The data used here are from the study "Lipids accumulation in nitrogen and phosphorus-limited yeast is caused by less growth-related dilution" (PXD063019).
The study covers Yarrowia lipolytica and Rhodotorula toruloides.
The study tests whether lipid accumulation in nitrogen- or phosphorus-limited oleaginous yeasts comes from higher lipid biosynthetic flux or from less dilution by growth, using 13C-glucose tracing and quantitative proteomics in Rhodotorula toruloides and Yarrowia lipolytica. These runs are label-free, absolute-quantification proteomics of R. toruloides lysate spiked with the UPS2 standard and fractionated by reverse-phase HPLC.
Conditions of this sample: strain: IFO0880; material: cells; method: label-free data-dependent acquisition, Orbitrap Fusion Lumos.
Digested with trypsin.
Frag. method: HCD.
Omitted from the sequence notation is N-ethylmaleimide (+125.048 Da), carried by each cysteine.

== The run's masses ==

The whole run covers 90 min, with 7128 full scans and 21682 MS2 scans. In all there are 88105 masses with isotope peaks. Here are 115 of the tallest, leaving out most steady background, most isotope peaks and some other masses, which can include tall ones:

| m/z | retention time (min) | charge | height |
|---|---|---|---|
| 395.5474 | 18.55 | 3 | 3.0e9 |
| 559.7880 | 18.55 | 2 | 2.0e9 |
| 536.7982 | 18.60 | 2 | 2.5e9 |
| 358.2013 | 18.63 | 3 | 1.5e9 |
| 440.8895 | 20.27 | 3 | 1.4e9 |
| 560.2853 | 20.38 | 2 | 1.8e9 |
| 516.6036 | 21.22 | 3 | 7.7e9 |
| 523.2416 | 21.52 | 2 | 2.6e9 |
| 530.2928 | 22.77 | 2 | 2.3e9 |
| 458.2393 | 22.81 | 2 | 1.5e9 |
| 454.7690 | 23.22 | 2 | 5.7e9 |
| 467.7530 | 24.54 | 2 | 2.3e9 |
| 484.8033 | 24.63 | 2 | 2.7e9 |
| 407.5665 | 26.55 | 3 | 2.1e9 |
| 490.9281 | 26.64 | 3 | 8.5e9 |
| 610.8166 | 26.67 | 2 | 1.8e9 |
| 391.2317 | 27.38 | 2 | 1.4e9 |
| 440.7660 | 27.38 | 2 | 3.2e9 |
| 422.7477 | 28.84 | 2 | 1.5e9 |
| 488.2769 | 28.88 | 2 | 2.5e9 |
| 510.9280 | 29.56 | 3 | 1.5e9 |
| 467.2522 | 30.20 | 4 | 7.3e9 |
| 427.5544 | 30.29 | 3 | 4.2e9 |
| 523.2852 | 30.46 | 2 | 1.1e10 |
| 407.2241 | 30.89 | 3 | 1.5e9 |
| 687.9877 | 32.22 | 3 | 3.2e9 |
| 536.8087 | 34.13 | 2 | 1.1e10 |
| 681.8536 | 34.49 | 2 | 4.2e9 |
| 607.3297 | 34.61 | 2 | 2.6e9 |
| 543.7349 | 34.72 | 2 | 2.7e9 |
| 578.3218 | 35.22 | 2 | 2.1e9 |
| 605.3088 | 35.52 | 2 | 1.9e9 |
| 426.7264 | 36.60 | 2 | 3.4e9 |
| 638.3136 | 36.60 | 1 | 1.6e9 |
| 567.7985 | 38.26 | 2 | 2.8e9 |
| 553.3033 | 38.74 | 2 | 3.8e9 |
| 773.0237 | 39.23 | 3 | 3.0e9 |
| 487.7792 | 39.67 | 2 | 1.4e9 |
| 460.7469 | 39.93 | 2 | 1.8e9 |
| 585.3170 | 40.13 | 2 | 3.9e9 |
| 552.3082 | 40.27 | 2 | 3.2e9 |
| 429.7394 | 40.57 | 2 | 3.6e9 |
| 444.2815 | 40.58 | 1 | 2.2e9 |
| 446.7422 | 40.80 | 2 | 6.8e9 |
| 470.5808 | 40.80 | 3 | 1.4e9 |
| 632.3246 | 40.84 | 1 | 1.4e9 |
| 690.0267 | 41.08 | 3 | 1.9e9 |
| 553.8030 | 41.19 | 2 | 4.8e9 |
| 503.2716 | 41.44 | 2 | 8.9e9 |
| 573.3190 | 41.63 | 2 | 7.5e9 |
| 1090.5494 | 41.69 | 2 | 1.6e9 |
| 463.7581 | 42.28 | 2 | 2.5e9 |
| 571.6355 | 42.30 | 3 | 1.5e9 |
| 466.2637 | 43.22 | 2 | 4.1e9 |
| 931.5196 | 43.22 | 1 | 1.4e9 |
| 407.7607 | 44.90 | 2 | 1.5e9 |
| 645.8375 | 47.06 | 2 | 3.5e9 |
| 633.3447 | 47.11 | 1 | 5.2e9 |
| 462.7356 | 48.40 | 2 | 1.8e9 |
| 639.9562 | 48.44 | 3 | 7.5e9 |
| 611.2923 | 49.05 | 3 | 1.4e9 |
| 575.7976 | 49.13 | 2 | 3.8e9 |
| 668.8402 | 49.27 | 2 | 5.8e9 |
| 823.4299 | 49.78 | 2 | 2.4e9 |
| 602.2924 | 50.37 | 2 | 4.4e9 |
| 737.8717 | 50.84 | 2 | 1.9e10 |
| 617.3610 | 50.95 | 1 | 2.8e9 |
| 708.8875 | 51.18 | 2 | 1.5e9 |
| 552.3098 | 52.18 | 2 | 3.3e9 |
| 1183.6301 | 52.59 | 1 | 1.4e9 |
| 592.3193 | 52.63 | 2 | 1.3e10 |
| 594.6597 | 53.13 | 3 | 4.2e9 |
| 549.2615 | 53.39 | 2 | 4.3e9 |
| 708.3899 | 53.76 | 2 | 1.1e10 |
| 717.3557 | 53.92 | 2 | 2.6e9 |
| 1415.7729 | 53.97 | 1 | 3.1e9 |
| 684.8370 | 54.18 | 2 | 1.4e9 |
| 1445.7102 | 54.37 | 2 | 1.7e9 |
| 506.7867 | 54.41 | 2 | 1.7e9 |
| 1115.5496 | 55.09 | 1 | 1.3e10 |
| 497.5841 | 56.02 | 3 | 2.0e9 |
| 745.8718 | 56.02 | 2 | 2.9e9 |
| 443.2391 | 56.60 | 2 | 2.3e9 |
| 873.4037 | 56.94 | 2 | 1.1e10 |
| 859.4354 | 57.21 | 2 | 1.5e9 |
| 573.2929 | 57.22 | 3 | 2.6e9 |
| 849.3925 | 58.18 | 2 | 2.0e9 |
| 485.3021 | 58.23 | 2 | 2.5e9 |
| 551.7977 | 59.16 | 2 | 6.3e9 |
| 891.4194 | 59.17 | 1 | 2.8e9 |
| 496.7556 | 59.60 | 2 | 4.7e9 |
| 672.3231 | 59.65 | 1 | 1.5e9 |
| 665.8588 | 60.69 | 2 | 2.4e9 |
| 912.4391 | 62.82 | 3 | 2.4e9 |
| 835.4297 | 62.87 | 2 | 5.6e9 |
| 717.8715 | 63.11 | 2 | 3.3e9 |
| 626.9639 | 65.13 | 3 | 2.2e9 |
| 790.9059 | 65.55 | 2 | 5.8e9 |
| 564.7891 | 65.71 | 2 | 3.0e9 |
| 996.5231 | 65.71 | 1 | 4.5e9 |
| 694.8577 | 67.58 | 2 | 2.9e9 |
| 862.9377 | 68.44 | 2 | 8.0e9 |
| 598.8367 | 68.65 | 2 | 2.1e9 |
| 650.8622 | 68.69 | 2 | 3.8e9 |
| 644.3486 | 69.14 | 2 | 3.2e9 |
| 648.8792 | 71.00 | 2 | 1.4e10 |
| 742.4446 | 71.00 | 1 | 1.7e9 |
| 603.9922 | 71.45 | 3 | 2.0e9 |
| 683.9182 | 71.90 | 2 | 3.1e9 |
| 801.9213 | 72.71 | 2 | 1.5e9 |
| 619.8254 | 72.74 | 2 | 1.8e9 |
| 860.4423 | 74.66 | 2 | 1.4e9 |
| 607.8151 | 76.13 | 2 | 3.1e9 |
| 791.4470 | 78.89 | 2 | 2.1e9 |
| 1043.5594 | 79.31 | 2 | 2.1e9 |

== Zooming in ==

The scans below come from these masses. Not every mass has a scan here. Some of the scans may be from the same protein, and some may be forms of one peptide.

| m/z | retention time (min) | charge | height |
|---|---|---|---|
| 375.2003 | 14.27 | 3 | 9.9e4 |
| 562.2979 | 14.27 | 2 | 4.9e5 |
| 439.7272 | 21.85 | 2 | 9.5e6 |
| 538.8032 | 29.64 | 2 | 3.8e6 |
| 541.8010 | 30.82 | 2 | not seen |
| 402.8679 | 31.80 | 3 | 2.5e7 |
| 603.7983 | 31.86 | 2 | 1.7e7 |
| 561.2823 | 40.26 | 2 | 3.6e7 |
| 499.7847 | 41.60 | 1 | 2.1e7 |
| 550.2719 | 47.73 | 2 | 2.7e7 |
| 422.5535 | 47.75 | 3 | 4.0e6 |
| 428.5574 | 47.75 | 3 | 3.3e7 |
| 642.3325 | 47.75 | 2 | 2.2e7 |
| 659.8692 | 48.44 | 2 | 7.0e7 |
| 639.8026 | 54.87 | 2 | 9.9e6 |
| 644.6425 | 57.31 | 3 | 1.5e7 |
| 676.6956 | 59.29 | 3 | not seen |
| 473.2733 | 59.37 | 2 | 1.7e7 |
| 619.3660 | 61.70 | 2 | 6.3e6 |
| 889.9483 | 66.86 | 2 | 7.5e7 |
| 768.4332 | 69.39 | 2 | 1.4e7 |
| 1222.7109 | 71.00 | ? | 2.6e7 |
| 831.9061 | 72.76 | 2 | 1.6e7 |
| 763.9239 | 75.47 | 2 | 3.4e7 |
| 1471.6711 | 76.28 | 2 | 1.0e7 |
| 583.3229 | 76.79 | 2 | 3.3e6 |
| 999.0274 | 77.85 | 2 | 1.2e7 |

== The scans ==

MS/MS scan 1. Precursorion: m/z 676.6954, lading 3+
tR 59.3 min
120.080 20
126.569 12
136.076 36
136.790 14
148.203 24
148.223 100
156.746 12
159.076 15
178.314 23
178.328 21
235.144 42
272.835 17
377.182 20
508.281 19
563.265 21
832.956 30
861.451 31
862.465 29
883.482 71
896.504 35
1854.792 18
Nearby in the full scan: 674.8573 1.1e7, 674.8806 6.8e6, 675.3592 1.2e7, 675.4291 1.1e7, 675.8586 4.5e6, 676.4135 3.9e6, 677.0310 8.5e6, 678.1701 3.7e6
Assignments: -
Shortlist: unknown

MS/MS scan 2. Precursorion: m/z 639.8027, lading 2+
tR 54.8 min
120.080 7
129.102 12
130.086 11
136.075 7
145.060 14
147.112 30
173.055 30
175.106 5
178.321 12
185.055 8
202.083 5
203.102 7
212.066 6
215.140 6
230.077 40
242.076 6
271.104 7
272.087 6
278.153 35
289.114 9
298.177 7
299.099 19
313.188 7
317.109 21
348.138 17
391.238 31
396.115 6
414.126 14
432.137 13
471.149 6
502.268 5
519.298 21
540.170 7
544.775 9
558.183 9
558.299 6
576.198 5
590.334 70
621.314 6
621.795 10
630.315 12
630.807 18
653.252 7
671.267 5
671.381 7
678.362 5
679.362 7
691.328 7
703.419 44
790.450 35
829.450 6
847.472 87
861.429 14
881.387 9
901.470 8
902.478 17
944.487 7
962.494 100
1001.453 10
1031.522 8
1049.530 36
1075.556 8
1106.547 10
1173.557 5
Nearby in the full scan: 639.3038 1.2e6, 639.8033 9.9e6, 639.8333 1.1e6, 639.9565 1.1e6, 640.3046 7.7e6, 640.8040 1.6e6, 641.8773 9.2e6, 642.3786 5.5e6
Assignments:
129.102: y1-H2O
130.086: y1-NH3
145.060: a2
147.112: y1
173.055: b2
202.083: a3
212.066: b3-H2O
230.077: b3
278.153: y2
289.114: a4
299.099: b4-H2O
313.188: internal-IAQ
317.109: b4
391.238: y3
414.126: b5-H2O
432.137: b5
471.149: b6-H2O
502.268: y4-NH3
519.298: y4
544.775: y11-H2O^2
558.183: b7-H2O
576.198: b7
590.334: y5
630.807: prec-H2O^2
671.267: b8-H2O
703.419: y6
790.450: y7
829.450: y8-H2O
847.472: y8
944.487: y9-H2O
962.494: y9
1001.453: b11
1031.522: y10-H2O
1049.530: y10
1106.547: y11
Shortlist:
* N(deam)GGSDGSIAQLMK (prob. 0.99)

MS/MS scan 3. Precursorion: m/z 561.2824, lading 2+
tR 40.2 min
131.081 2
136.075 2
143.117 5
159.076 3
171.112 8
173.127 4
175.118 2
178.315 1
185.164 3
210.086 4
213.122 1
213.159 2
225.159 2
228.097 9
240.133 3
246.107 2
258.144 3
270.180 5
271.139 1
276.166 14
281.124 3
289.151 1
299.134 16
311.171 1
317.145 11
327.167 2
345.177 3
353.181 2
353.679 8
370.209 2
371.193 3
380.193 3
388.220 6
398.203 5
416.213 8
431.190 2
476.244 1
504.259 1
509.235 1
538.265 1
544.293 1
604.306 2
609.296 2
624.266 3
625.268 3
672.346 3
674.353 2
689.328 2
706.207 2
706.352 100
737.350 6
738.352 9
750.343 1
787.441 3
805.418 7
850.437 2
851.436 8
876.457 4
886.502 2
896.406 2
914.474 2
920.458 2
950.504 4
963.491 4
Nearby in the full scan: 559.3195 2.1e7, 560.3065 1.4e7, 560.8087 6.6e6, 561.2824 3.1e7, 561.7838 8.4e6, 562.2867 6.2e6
Assignments:
131.081: a2
143.117: internal-AV-CO
159.076: b2
171.112: internal-AV
175.118: y1
228.097: b3-H2O
240.133: internal-SAV-H2O
246.107: b3
258.144: internal-SAV
276.166: y2
289.151: a4
299.134: b4-H2O
317.145: b4
345.177: internal-SSAV
353.679: y6^2
388.220: a5
398.203: b5-H2O
416.213: b5
431.190: internal-PAFD
538.265: y4
609.296: y5
689.328: y6-NH3
706.352: y6
805.418: y7
876.457: y8
963.491: y9
Shortlist:
* ASSAVPAFDTR (prob. 0.99)

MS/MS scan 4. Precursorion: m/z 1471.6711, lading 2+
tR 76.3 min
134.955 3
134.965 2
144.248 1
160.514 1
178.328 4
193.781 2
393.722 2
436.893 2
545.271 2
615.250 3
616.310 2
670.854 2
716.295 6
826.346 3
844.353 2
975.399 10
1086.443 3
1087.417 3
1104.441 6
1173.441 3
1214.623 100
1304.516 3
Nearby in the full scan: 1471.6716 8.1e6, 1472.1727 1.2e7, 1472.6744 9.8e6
Assignments: -
Shortlist: no peptide assigned

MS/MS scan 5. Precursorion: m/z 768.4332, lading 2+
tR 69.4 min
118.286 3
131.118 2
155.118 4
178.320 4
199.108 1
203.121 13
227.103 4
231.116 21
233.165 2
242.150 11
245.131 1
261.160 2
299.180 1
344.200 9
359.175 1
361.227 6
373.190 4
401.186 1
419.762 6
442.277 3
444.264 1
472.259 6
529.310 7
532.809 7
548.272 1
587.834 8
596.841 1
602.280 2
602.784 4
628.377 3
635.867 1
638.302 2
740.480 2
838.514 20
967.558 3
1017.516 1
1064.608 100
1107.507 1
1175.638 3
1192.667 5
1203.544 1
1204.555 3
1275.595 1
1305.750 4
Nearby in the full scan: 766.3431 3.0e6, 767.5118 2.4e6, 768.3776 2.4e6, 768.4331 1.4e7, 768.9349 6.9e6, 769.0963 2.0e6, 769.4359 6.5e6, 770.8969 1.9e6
Assignments:
199.108: internal-PE-CO
203.121: a2
227.103: internal-PE
231.116: b2
242.150: internal-LQ
245.131: internal-ML
344.200: b3
373.190: internal-MLQ
419.762: y8^2
442.277: y4
444.264: a4
472.259: b4
529.310: y5
532.809: y10^2
587.834: y11-H2O^2
596.841: y11^2
628.377: y6
838.514: y8
967.558: y9
1064.608: y10
1175.638: y11-NH3
1192.667: y11
1305.750: y12
Shortlist:
* VMLQPEPLVSPGLR (prob. 0.99)

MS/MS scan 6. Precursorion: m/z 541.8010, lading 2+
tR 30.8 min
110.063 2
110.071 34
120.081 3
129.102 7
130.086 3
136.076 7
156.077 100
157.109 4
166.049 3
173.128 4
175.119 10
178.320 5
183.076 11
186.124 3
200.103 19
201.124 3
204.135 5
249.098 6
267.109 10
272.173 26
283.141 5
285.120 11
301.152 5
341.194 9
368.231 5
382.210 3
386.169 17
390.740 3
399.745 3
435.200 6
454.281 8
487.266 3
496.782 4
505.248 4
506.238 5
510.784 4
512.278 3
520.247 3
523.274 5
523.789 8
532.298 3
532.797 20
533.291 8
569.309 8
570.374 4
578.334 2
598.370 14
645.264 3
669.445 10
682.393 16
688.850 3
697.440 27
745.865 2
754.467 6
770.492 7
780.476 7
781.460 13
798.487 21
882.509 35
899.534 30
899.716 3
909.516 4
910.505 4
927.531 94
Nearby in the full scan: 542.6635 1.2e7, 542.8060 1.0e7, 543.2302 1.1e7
Assignments:
110.071: Imm-H
156.077: y1
173.128: internal-LS-CO
201.124: internal-LS
267.109: y2-H2O
285.120: y2
386.169: y3
390.740: b7-H2O^2
399.745: b7^2
532.797: prec-H2O^2
533.291: prec-NH3^2
570.374: a5
598.370: b5
669.445: a6
697.440: b6
770.492: a7
780.476: b7-H2O
781.460: b7-NH3
798.487: b7
899.534: a8
909.516: b8-H2O
910.505: b8-NH3
927.531: b8
Shortlist:
* RQLSLVTEH (prob. 0.95)

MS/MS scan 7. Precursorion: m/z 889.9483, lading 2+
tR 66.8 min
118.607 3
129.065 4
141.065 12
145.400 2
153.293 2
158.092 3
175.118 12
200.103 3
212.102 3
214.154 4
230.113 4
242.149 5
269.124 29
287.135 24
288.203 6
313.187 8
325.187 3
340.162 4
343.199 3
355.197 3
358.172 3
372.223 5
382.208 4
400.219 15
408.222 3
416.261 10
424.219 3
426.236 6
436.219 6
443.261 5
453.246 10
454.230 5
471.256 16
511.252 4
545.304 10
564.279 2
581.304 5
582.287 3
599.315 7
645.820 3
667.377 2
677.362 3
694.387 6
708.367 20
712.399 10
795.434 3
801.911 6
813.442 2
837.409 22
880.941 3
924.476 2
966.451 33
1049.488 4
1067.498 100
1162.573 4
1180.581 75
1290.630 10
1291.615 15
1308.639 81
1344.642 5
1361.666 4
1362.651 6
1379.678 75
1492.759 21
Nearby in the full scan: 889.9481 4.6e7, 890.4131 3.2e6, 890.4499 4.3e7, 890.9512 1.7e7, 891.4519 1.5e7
Assignments:
141.065: b2-H2O
158.092: y1-NH3
175.118: y1
200.103: internal-AQ
212.102: internal-TQ-H2O
214.154: internal-QL-CO
230.113: internal-TQ
242.149: internal-QL
269.124: b3-H2O
287.135: b3
288.203: y2
313.187: internal-QLA
325.187: internal-TQL-H2O
343.199: internal-TQL
372.223: a4
382.208: b4-H2O
400.219: b4
416.261: y3
443.261: a5
453.246: b5-H2O
454.230: b5-NH3
471.256: b5
545.304: y4
581.304: b6-H2O
582.287: b6-NH3
599.315: b6
645.820: y10-H2O^2
694.387: b7-H2O
708.367: y5
712.399: b7
795.434: b8-H2O
801.911: y13-H2O^2
813.442: b8
837.409: y6
880.941: prec-H2O^2
924.476: b9-H2O
966.451: y7
1049.488: y8-H2O
1067.498: y8
1162.573: y9-H2O
1180.581: y9
1290.630: y10-H2O
1291.615: y10-NH3
1308.639: y10
1361.666: y11-H2O
1362.651: y11-NH3
1379.678: y11
1492.759: y12
Shortlist:
* GTQLAQLTEEYEQIR (prob. 0.99)

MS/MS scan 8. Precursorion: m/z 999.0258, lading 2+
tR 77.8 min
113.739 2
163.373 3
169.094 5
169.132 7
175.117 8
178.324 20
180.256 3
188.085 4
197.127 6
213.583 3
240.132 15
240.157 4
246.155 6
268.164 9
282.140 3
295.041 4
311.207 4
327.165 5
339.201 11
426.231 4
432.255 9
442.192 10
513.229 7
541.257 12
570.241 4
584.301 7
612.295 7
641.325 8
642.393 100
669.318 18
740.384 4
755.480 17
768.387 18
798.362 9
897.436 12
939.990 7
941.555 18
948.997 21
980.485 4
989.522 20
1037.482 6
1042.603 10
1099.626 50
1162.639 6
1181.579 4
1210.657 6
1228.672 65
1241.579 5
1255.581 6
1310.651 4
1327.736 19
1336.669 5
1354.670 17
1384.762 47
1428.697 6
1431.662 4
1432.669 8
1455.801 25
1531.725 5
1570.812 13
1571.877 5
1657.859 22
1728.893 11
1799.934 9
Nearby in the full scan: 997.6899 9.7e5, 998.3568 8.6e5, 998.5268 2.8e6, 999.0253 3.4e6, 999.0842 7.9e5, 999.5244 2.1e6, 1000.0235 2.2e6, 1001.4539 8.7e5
Assignments:
169.132: a2
175.117: y1
197.127: b2
240.132: internal-PAA
246.155: y2
268.164: b3
311.207: a4
327.165: internal-PAAS
339.201: b4
426.231: b5
432.255: y4
442.192: internal-PAASD
513.229: internal-PAASDA
541.257: b6
584.301: a7
612.295: b7
641.325: a8
642.393: y6
669.318: b8
755.480: y7
768.387: b9
897.436: b10
939.990: y19-H2O^2
941.555: y8
948.997: y19^2
989.522: prec-H2O^2
1037.482: b12-H2O
1042.603: y9
1099.626: y10
1210.657: y11-H2O
1228.672: y11
1241.579: b13
1327.736: y12
1336.669: b14-H2O
1354.670: b14
1384.762: y13
1455.801: y14
1570.812: y15
1657.859: y16
1728.893: y17
1799.934: y18
Shortlist:
* VPAASDAGVEGTWIPISVAR picked at isotope +1 (prob. 0.99)

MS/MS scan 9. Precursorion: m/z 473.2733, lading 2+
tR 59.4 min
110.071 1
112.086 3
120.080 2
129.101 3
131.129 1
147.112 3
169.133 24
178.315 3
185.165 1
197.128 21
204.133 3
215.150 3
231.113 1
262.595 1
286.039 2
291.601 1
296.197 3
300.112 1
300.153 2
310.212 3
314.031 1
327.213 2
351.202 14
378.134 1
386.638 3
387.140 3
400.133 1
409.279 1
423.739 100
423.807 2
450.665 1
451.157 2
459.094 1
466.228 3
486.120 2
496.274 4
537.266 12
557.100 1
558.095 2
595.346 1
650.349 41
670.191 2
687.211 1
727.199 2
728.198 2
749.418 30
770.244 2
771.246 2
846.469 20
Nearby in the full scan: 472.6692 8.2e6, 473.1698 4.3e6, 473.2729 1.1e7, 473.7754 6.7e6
Assignments:
120.080: Imm-F
129.101: y1-H2O
147.112: y1
169.133: a2
197.128: b2
204.133: y2
296.197: b3
300.153: internal-LAD
310.212: internal-PVL
351.202: y3
409.279: b4
423.739: y8^2
466.228: y4
496.274: internal-PVLAD
537.266: y5
595.346: b6
650.349: y6
749.418: y7
846.469: y8
Shortlist:
* VPVLADFGK (prob. 0.99)

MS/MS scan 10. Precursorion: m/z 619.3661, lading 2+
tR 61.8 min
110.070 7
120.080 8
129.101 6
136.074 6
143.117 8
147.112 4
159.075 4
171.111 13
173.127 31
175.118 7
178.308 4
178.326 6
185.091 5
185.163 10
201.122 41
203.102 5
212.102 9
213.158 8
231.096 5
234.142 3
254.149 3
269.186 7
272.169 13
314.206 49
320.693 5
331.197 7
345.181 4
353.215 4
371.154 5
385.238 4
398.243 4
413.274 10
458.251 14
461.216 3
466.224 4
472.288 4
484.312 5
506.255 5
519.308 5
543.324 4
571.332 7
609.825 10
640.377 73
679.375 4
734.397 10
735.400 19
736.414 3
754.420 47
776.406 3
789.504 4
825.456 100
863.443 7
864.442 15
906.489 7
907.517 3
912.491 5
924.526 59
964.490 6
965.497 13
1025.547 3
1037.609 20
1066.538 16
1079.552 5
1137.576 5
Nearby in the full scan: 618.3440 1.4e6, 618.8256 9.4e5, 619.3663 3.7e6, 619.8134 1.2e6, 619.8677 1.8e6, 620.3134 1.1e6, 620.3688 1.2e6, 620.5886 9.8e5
Assignments:
143.117: internal-VA-CO
159.075: internal-AS
171.111: internal-VA
173.127: a2
175.118: y1
185.163: internal-LV-CO
201.122: b2
212.102: internal-NP
213.158: internal-LV
272.169: y2
314.206: b3
320.693: y6^2
413.274: b4
472.288: y4
484.312: b5
519.308: y10^2
543.324: y5
640.377: y6
736.414: y7-H2O
754.420: y7
825.456: y8
924.526: y9
1037.609: y10
Shortlist:
* SLLVANPASLPR (prob. 0.99)

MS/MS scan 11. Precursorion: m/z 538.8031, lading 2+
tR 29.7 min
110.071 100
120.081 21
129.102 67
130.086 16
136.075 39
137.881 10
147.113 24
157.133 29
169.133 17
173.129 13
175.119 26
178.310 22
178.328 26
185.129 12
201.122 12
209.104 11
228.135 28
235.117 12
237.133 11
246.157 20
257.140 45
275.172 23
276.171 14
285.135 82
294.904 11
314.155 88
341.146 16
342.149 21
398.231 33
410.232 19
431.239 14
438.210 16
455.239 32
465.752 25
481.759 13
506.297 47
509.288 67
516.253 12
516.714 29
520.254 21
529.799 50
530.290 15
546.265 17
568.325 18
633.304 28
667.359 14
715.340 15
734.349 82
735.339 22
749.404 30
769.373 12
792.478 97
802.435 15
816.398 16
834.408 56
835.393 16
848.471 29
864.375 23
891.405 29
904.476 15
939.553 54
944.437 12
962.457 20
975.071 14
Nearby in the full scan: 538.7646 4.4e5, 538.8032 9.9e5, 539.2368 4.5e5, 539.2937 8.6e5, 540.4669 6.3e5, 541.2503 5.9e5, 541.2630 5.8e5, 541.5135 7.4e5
Assignments: -
Shortlist: unassigned

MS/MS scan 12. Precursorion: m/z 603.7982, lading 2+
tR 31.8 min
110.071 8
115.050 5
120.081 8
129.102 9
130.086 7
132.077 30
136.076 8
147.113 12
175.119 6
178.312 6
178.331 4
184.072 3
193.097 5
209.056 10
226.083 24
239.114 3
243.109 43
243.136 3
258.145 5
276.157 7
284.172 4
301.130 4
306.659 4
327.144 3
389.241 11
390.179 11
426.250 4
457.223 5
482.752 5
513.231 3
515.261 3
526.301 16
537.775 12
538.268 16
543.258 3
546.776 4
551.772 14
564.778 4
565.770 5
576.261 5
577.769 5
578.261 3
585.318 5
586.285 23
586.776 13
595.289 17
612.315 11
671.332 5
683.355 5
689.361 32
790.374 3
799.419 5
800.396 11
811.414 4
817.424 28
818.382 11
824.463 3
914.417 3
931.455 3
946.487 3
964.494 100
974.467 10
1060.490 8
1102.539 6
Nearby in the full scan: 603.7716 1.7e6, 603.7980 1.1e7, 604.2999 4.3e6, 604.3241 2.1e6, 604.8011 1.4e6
Assignments:
110.071: Imm-H
120.081: Imm-F
129.102: y1-H2O
130.086: y1-NH3
136.076: Imm-Y
147.113: y1
226.083: b2-NH3
243.109: b2
243.136: internal-LE
258.145: y2-H2O
276.157: y2
301.130: internal-YH
389.241: y3
390.179: b3
457.223: b7-H2O^2
482.752: y7^2
526.301: y4
537.775: y8-H2O^2
538.268: y8-NH3^2
543.258: internal-YHLE
546.776: y8^2
576.261: internal-FQYH
595.289: prec-NH3^2
689.361: y5
799.419: y6-H2O
800.396: y6-NH3
817.424: y6
914.417: b7-NH3
931.455: b7
946.487: y7-H2O
964.494: y7
1060.490: b8
Shortlist:
* NQFQYHLEK (prob. 0.99)

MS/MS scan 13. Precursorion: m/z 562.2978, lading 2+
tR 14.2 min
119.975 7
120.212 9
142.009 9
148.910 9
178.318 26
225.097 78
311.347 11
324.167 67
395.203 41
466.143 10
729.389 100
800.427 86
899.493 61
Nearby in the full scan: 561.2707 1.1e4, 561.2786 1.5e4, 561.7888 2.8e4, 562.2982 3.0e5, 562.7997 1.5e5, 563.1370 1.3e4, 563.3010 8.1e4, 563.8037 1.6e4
Assignments:
225.097: b2
324.167: b3
395.203: b4
729.389: y7
800.427: y8
899.493: y9
Shortlist:
* SHVAPGPTTTR (prob. 0.85)

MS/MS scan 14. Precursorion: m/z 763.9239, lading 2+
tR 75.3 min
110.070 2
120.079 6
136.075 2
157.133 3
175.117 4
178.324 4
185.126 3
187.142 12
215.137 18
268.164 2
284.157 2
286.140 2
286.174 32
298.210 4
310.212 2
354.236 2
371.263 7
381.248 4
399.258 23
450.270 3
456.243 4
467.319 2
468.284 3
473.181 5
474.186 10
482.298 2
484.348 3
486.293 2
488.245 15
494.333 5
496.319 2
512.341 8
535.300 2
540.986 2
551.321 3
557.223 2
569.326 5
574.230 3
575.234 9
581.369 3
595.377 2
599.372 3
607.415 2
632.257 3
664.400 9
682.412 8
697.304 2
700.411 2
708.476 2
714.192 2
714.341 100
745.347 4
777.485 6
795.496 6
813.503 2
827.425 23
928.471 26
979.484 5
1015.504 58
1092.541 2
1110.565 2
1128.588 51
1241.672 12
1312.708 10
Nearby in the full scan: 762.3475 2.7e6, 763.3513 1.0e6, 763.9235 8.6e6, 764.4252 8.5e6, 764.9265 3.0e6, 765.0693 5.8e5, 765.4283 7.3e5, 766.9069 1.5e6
Assignments:
157.133: internal-LA-CO
175.117: y1
185.126: internal-LA
187.142: a2
215.137: b2
268.164: b3-H2O
286.174: b3
298.210: internal-LAI
371.263: a4
381.248: b4-H2O
399.258: b4
484.348: a5
488.245: y4
494.333: b5-H2O
512.341: b5
581.369: b6-H2O
599.372: b6
682.412: b7-H2O
697.304: y6-NH3
700.411: b7
714.341: y6
795.496: b8-H2O
813.503: b8
827.425: y7
928.471: y8
1015.504: y9
1110.565: y10-H2O
1128.588: y10
1241.672: y11
1312.708: y12
Shortlist:
* TLAILSTLPEPSER (prob. 0.99)

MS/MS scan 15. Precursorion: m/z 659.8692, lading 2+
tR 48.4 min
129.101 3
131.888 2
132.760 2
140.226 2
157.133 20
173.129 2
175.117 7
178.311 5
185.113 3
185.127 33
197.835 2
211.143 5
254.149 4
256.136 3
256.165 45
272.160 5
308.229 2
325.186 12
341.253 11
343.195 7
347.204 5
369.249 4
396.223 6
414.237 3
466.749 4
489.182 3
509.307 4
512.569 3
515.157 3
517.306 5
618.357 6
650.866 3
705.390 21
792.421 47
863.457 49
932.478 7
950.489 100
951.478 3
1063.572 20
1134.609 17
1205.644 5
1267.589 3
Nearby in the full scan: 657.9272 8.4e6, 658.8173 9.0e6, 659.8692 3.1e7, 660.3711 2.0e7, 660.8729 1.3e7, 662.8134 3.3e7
Assignments:
157.133: a2
175.117: y1
185.127: b2
254.149: internal-ALS-H2O
256.165: b3
272.160: internal-ALS
341.253: a4
343.195: internal-AALS
347.204: y3
369.249: b4
466.749: y10-H2O^2
509.307: b6-H2O
517.306: y5
618.357: y6
650.866: prec-H2O^2
705.390: y7
792.421: y8
863.457: y9
932.478: y10-H2O
950.489: y10
1063.572: y11
1134.609: y12
1205.644: y13
Shortlist:
* LAALSASSTGLTAR (prob. 0.99)

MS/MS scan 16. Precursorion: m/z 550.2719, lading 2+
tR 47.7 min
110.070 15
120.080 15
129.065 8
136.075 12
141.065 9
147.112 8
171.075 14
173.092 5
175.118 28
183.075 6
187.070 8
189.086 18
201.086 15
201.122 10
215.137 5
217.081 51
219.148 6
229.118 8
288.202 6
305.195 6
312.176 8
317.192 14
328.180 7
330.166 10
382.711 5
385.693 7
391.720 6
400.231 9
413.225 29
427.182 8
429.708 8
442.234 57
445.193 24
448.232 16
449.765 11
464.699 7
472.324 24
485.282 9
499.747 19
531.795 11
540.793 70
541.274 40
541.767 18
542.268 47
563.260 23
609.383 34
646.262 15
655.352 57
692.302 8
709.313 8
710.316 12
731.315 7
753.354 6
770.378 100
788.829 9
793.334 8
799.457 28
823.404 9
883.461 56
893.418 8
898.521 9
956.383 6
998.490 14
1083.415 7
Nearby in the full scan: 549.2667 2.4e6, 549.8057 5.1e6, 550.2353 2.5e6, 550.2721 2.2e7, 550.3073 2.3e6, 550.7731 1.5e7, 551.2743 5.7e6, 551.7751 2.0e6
Assignments:
110.070: Imm-H
175.118: y1
189.086: a2
201.122: internal-DL-CO
217.081: b2
229.118: internal-DL
312.176: y2
328.180: y5^2
330.166: b3
385.693: y6^2
413.225: y3
427.182: b4-H2O
442.234: y7^2
445.193: b4
499.747: y8^2
542.268: y4
655.352: y5
753.354: y6-NH3
770.378: y6
883.461: y7
998.490: y8
Shortlist:
* TDLDLETHR (prob. 0.99)

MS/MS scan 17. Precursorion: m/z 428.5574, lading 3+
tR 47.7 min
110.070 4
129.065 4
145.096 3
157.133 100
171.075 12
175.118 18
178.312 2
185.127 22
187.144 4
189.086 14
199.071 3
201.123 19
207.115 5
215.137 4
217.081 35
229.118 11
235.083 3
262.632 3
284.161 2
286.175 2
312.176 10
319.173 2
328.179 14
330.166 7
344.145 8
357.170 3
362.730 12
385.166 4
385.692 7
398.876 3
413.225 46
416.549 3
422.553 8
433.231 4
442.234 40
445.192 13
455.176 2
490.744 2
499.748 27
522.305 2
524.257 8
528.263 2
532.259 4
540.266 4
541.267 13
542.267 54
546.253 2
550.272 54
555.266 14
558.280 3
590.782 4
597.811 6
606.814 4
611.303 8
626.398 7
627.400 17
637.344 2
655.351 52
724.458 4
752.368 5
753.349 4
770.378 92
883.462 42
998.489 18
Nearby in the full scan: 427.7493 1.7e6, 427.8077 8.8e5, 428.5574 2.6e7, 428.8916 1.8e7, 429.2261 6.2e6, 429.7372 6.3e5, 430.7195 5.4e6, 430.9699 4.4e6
Compared with scan 16, the neutral mass is about 184.12 Da heavier. The two peak together, so the shorter may have broken off the longer in the ion source. Shared peaks include scan 16's y5, y5^2, y6, y6^2, y7, y7^2, y8 and y8^2.
Assignments:
110.070: Imm-H
157.133: a2
175.118: y1
185.127: b2
187.144: internal-LT-CO
189.086: internal-TD-CO
199.071: internal-TD-H2O
201.123: internal-DL-CO
207.115: y3^2
215.137: internal-LT
217.081: internal-TD
229.118: internal-DL
262.632: y4-H2O^2
286.175: b3
312.176: y2
319.173: y5-H2O^2
328.179: y5^2
330.166: internal-LTD
344.145: internal-DLD
385.692: y6^2
413.225: y3
422.553: prec-H2O^3
433.231: y7-H2O^2
442.234: y7^2
445.192: internal-TDLD
490.744: y8-H2O^2
499.748: y8^2
524.257: y4-H2O
541.267: y9-H2O^2
542.267: y4
550.272: y9^2
597.811: y10-H2O^2
606.814: y10^2
611.303: b6-H2O
637.344: y5-H2O
655.351: y5
752.368: y6-H2O
753.349: y6-NH3
770.378: y6
883.462: y7
998.489: y8
Shortlist:
* ALTDLDLETHR (prob. 0.99)

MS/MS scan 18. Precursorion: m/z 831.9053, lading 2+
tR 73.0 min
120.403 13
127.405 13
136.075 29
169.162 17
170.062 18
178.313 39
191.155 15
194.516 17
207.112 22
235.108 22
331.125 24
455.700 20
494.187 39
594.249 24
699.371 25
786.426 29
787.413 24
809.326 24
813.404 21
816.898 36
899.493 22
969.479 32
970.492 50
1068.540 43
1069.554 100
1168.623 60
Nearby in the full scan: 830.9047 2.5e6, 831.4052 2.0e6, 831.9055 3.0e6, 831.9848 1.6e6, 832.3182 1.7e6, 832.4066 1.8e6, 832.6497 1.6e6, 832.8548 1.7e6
Assignments: -
Shortlist: no reliable match

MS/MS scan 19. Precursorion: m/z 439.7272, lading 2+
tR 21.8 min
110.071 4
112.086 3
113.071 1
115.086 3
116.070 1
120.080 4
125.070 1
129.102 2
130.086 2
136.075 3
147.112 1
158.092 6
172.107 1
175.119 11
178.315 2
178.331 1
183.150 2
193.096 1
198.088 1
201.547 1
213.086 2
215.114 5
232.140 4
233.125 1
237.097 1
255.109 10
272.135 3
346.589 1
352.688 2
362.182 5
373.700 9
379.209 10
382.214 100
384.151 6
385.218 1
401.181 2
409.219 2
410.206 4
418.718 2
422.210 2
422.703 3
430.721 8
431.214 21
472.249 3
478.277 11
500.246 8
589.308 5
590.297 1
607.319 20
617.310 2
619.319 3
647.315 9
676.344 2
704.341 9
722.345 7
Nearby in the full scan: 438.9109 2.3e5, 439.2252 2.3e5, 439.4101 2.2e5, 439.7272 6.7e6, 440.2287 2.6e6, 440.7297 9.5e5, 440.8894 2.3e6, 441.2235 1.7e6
Assignments:
112.086: Imm-R-NH3
120.080: Imm-F
158.092: y1-NH3
175.119: y1
215.114: y2-NH3
232.140: y2
255.109: b2-NH3
272.135: b2
362.182: y3-NH3
373.700: y6-NH3^2
379.209: y3
382.214: y6^2
384.151: b3-NH3
385.218: internal-REV
401.181: b3
430.721: prec-H2O^2
431.214: prec-NH3^2
472.249: a4
478.277: y4
500.246: b4
589.308: y5-H2O
590.297: y5-NH3
607.319: y5
619.319: a5
647.315: b5
676.344: a6
704.341: b6
Shortlist:
* DREVFGR (prob. 0.99)

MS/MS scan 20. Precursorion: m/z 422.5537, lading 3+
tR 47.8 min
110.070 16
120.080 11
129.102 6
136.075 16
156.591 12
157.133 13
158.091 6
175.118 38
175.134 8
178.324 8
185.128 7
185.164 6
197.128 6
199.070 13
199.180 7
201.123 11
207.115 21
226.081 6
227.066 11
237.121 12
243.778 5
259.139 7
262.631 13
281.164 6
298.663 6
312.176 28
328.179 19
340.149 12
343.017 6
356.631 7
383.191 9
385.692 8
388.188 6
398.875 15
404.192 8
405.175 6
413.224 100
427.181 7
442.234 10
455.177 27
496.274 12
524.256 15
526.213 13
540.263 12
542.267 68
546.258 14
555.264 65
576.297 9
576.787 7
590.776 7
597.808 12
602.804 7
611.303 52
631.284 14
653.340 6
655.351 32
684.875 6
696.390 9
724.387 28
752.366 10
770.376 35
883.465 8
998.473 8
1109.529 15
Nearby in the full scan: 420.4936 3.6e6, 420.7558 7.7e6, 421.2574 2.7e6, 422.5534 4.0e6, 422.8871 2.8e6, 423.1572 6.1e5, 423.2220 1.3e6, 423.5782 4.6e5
Relative to scan 17, the neutral mass is about 18.01 Da lighter. The peaks in common include that scan's y3^2, y4, y5, y5^2, y6, y6^2, y7 and y7^2. Moved by the same mass, divided by the ion's charge: scan 17's y10^2 to 597.808.
Assignments:
110.070: Imm-H
156.591: y2^2
157.133: a2
158.091: y1-NH3
175.118: y1
185.128: b2
197.128: internal-LT(-h2o)
199.070: internal-T(-h2o)D
207.115: y3^2
262.631: y4-H2O^2
312.176: y2
328.179: y5^2
383.191: b4
385.692: y6^2
398.875: y10^3
413.224: y3
427.181: internal-T(-h2o)DLD
442.234: y7^2
496.274: b5
524.256: y4-H2O
542.267: y4
597.808: y10^2
611.303: b6
655.351: y5
696.390: a7
724.387: b7
752.366: y6-H2O
770.376: y6
883.465: y7
Shortlist:
* ALT(-h2o)DLDLETHR (prob. 0.60)
* ALTD(-h2o)LDLETHR (prob. 0.25)
The site of the modification is ambiguous.

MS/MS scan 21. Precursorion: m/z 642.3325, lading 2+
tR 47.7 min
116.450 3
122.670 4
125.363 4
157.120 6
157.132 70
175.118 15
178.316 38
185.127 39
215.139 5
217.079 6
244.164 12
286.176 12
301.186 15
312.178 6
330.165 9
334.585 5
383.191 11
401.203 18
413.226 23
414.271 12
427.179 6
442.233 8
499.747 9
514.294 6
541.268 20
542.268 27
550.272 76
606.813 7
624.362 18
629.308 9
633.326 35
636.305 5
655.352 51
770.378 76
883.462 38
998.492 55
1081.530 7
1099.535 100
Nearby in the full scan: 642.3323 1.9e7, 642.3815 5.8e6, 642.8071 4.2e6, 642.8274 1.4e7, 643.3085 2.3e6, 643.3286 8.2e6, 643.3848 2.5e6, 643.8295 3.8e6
The same neutral mass as scan 17, at another charge and at about the same time. Shared peaks include scan 17's y5, y6, y7, y7^2, y8, y8^2, y9^2 and y10^2.
Assignments:
157.132: a2
175.118: y1
185.127: b2
215.139: internal-LT
286.176: b3
312.178: y2
330.165: internal-LTD
383.191: b4-H2O
401.203: b4
413.226: y3
442.233: y7^2
499.747: y8^2
514.294: b5
541.268: y9-H2O^2
542.268: y4
550.272: y9^2
606.813: y10^2
629.308: b6
633.326: prec-H2O^2
655.352: y5
770.378: y6
883.462: y7
998.492: y8
1081.530: y9-H2O
1099.535: y9
Shortlist:
* ALTDLDLETHR (prob. 0.99)

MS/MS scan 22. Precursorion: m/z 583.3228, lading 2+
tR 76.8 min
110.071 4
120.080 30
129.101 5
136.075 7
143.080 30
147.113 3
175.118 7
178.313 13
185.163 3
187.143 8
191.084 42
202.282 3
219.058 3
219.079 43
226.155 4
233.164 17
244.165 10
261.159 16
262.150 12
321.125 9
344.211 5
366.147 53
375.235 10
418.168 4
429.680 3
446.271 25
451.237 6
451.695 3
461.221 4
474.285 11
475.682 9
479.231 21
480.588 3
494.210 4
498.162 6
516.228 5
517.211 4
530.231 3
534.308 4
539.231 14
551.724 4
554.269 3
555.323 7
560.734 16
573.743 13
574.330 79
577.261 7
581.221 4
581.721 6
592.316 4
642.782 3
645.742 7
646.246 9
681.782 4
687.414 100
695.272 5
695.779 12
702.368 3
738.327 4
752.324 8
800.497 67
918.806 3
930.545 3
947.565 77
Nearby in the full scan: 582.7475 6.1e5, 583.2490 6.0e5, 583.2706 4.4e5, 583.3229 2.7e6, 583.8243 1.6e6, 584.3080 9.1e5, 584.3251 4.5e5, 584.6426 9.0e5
Assignments:
120.080: Imm-F
175.118: y1
191.084: a2
219.079: b2
233.164: internal-FL-CO
261.159: internal-FL
262.150: y2
344.211: y6^2
366.147: b3
375.235: y3
446.271: y4
451.237: a4
461.221: b4-H2O
474.285: y8^2
479.231: b4
574.330: y5
592.316: b5
687.414: y6
702.368: b6-H2O
800.497: y7
930.545: y8-NH3
947.565: y8
Shortlist:
* SMFLIQAISR (prob. 0.99)

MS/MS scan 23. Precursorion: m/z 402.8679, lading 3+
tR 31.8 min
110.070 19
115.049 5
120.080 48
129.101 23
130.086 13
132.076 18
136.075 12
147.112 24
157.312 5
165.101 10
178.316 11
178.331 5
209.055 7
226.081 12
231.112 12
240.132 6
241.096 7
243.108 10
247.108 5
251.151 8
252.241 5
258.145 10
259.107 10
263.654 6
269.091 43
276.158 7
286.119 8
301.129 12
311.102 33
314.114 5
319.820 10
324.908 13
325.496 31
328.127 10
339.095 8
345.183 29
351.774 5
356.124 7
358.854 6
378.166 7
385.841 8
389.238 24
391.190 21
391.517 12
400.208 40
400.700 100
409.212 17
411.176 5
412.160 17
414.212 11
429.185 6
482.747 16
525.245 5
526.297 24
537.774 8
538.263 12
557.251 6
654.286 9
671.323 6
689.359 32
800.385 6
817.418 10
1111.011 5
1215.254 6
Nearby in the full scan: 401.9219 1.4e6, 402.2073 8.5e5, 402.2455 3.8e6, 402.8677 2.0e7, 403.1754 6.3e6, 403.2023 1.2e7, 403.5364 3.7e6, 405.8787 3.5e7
The same neutral mass as scan 12, at another charge and at about the same time. Shared peaks include that scan's b2, y1, y2, y3, y4, y5, y6 and y7^2.
Assignments:
110.070: Imm-H
120.080: Imm-F
129.101: y1-H2O
130.086: y1-NH3
136.075: Imm-Y
147.112: y1
226.081: b2-NH3
243.108: b2
251.151: internal-HL
258.145: y2-H2O
263.654: y4^2
276.158: y2
301.129: internal-YH
345.183: y5^2
389.238: y3
400.208: y6-H2O^2
400.700: y6-NH3^2
409.212: y6^2
414.212: internal-YHL
429.185: internal-QYH
482.747: y7^2
526.297: y4
537.774: y8-H2O^2
538.263: y8-NH3^2
689.359: y5
800.385: y6-NH3
817.418: y6
Shortlist:
* NQFQYHLEK (prob. 0.99)

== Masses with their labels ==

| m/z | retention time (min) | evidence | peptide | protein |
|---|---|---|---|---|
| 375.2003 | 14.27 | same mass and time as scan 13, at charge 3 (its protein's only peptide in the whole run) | SHVAPGPTTTR | FGENESH: predicted gene_8.215 protein (A0A0K3CFK4) (rests on one peptide) |
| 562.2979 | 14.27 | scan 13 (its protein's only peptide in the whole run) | SHVAPGPTTTR | FGENESH: predicted gene_8.215 protein (A0A0K3CFK4) (rests on one peptide) |
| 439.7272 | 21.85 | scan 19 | DREVFGR | P-loop containing nucleoside triphosphate hydrolase protein (A0A2T0AAQ8) |
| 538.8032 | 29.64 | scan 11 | unknown | - |
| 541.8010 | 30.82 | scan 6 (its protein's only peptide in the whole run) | RQLSLVTEH | Quinonprotein alcohol dehydrogenase-like superfamily (A0A2S9ZZ18) (rests on one peptide) |
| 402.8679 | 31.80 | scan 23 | NQFQYHLEK | P-loop containing nucleoside triphosphate hydrolase protein (A0A2T0AAQ8) |
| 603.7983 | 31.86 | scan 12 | NQFQYHLEK | P-loop containing nucleoside triphosphate hydrolase protein (A0A2T0AAQ8) |
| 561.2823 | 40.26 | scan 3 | ASSAVPAFDTR | FGENESH: predicted gene_7.204 protein (A0A0K3CG96) |
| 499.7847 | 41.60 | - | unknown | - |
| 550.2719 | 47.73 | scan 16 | TDLDLETHR | RNA helicase (A0A0K3C806) |
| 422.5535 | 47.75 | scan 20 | ALT(-h2o)DLDLETHR (site uncertain) | RNA helicase (A0A0K3C806) |
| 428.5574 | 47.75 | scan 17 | ALTDLDLETHR | RNA helicase (A0A0K3C806) |
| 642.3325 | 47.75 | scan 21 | ALTDLDLETHR | RNA helicase (A0A0K3C806) |
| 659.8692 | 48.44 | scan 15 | LAALSASSTGLTAR | Proteophosphoglycan ppg4 (A0A2T0AFB4) |
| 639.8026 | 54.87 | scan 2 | N(deam)GGSDGSIAQLMK | RNA helicase (A0A0K3C806) |
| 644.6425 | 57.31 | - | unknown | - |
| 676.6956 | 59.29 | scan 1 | unknown | - |
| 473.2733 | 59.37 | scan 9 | VPVLADFGK | FGENESH: predicted gene_7.204 protein (A0A0K3CG96) |
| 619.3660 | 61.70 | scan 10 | SLLVANPASLPR | E3 ubiquitin-protein ligase listerin (A0A0K3CF04) |
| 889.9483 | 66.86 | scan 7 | GTQLAQLTEEYEQIR | P-loop containing nucleoside triphosphate hydrolase protein (A0A2T0AAQ8) |
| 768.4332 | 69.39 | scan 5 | VMLQPEPLVSPGLR | E3 ubiquitin-protein ligase listerin (A0A0K3CF04) |
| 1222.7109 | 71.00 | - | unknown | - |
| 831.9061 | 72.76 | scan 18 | unknown | - |
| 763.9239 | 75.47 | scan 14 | TLAILSTLPEPSER | Proteophosphoglycan ppg4 (A0A2T0AFB4) |
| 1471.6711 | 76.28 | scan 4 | unknown | - |
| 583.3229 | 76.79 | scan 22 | SMFLIQAISR | E3 ubiquitin-protein ligase listerin (A0A0K3CF04) |
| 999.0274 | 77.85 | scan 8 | VPAASDAGVEGTWIPISVAR picked at isotope +1 | FGENESH: predicted gene_7.204 protein (A0A0K3CG96) |

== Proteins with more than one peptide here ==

- Scans 2, 16, 17, 20 and 21: 3 peptides of RNA helicase (FGENESH: predicted gene_2.18, A0A0K3C806). These scans cover residues 581-591 and 705-717 of its 1021 residues.
- Scans 3, 8 and 9: 3 peptides of FGENESH: predicted gene_7.204 protein (FGENESH: predicted gene_7.204, A0A0K3CG96). These scans cover residues 999-1009, 1158-1166 and 1292-1311 of its 1474 residues.
- Scans 5, 10 and 22: 3 peptides of E3 ubiquitin-protein ligase listerin (FGENESH: predicted gene_7.520, A0A0K3CF04). These scans cover residues 172-183, 799-812 and 1248-1257 of its 1755 residues.
- Scans 7, 12, 19 and 23: 3 peptides of P-loop containing nucleoside triphosphate hydrolase protein (AAT19DRAFT_14112, A0A2T0AAQ8). These scans cover residues 264-278, 510-516 and 993-1001 of its 1135 residues.
- Scans 14 and 15: 2 peptides of Proteophosphoglycan ppg4 (AAT19DRAFT_12117, A0A2T0AFB4). These scans cover residues 76-89 and 154-167 of its 1439 residues.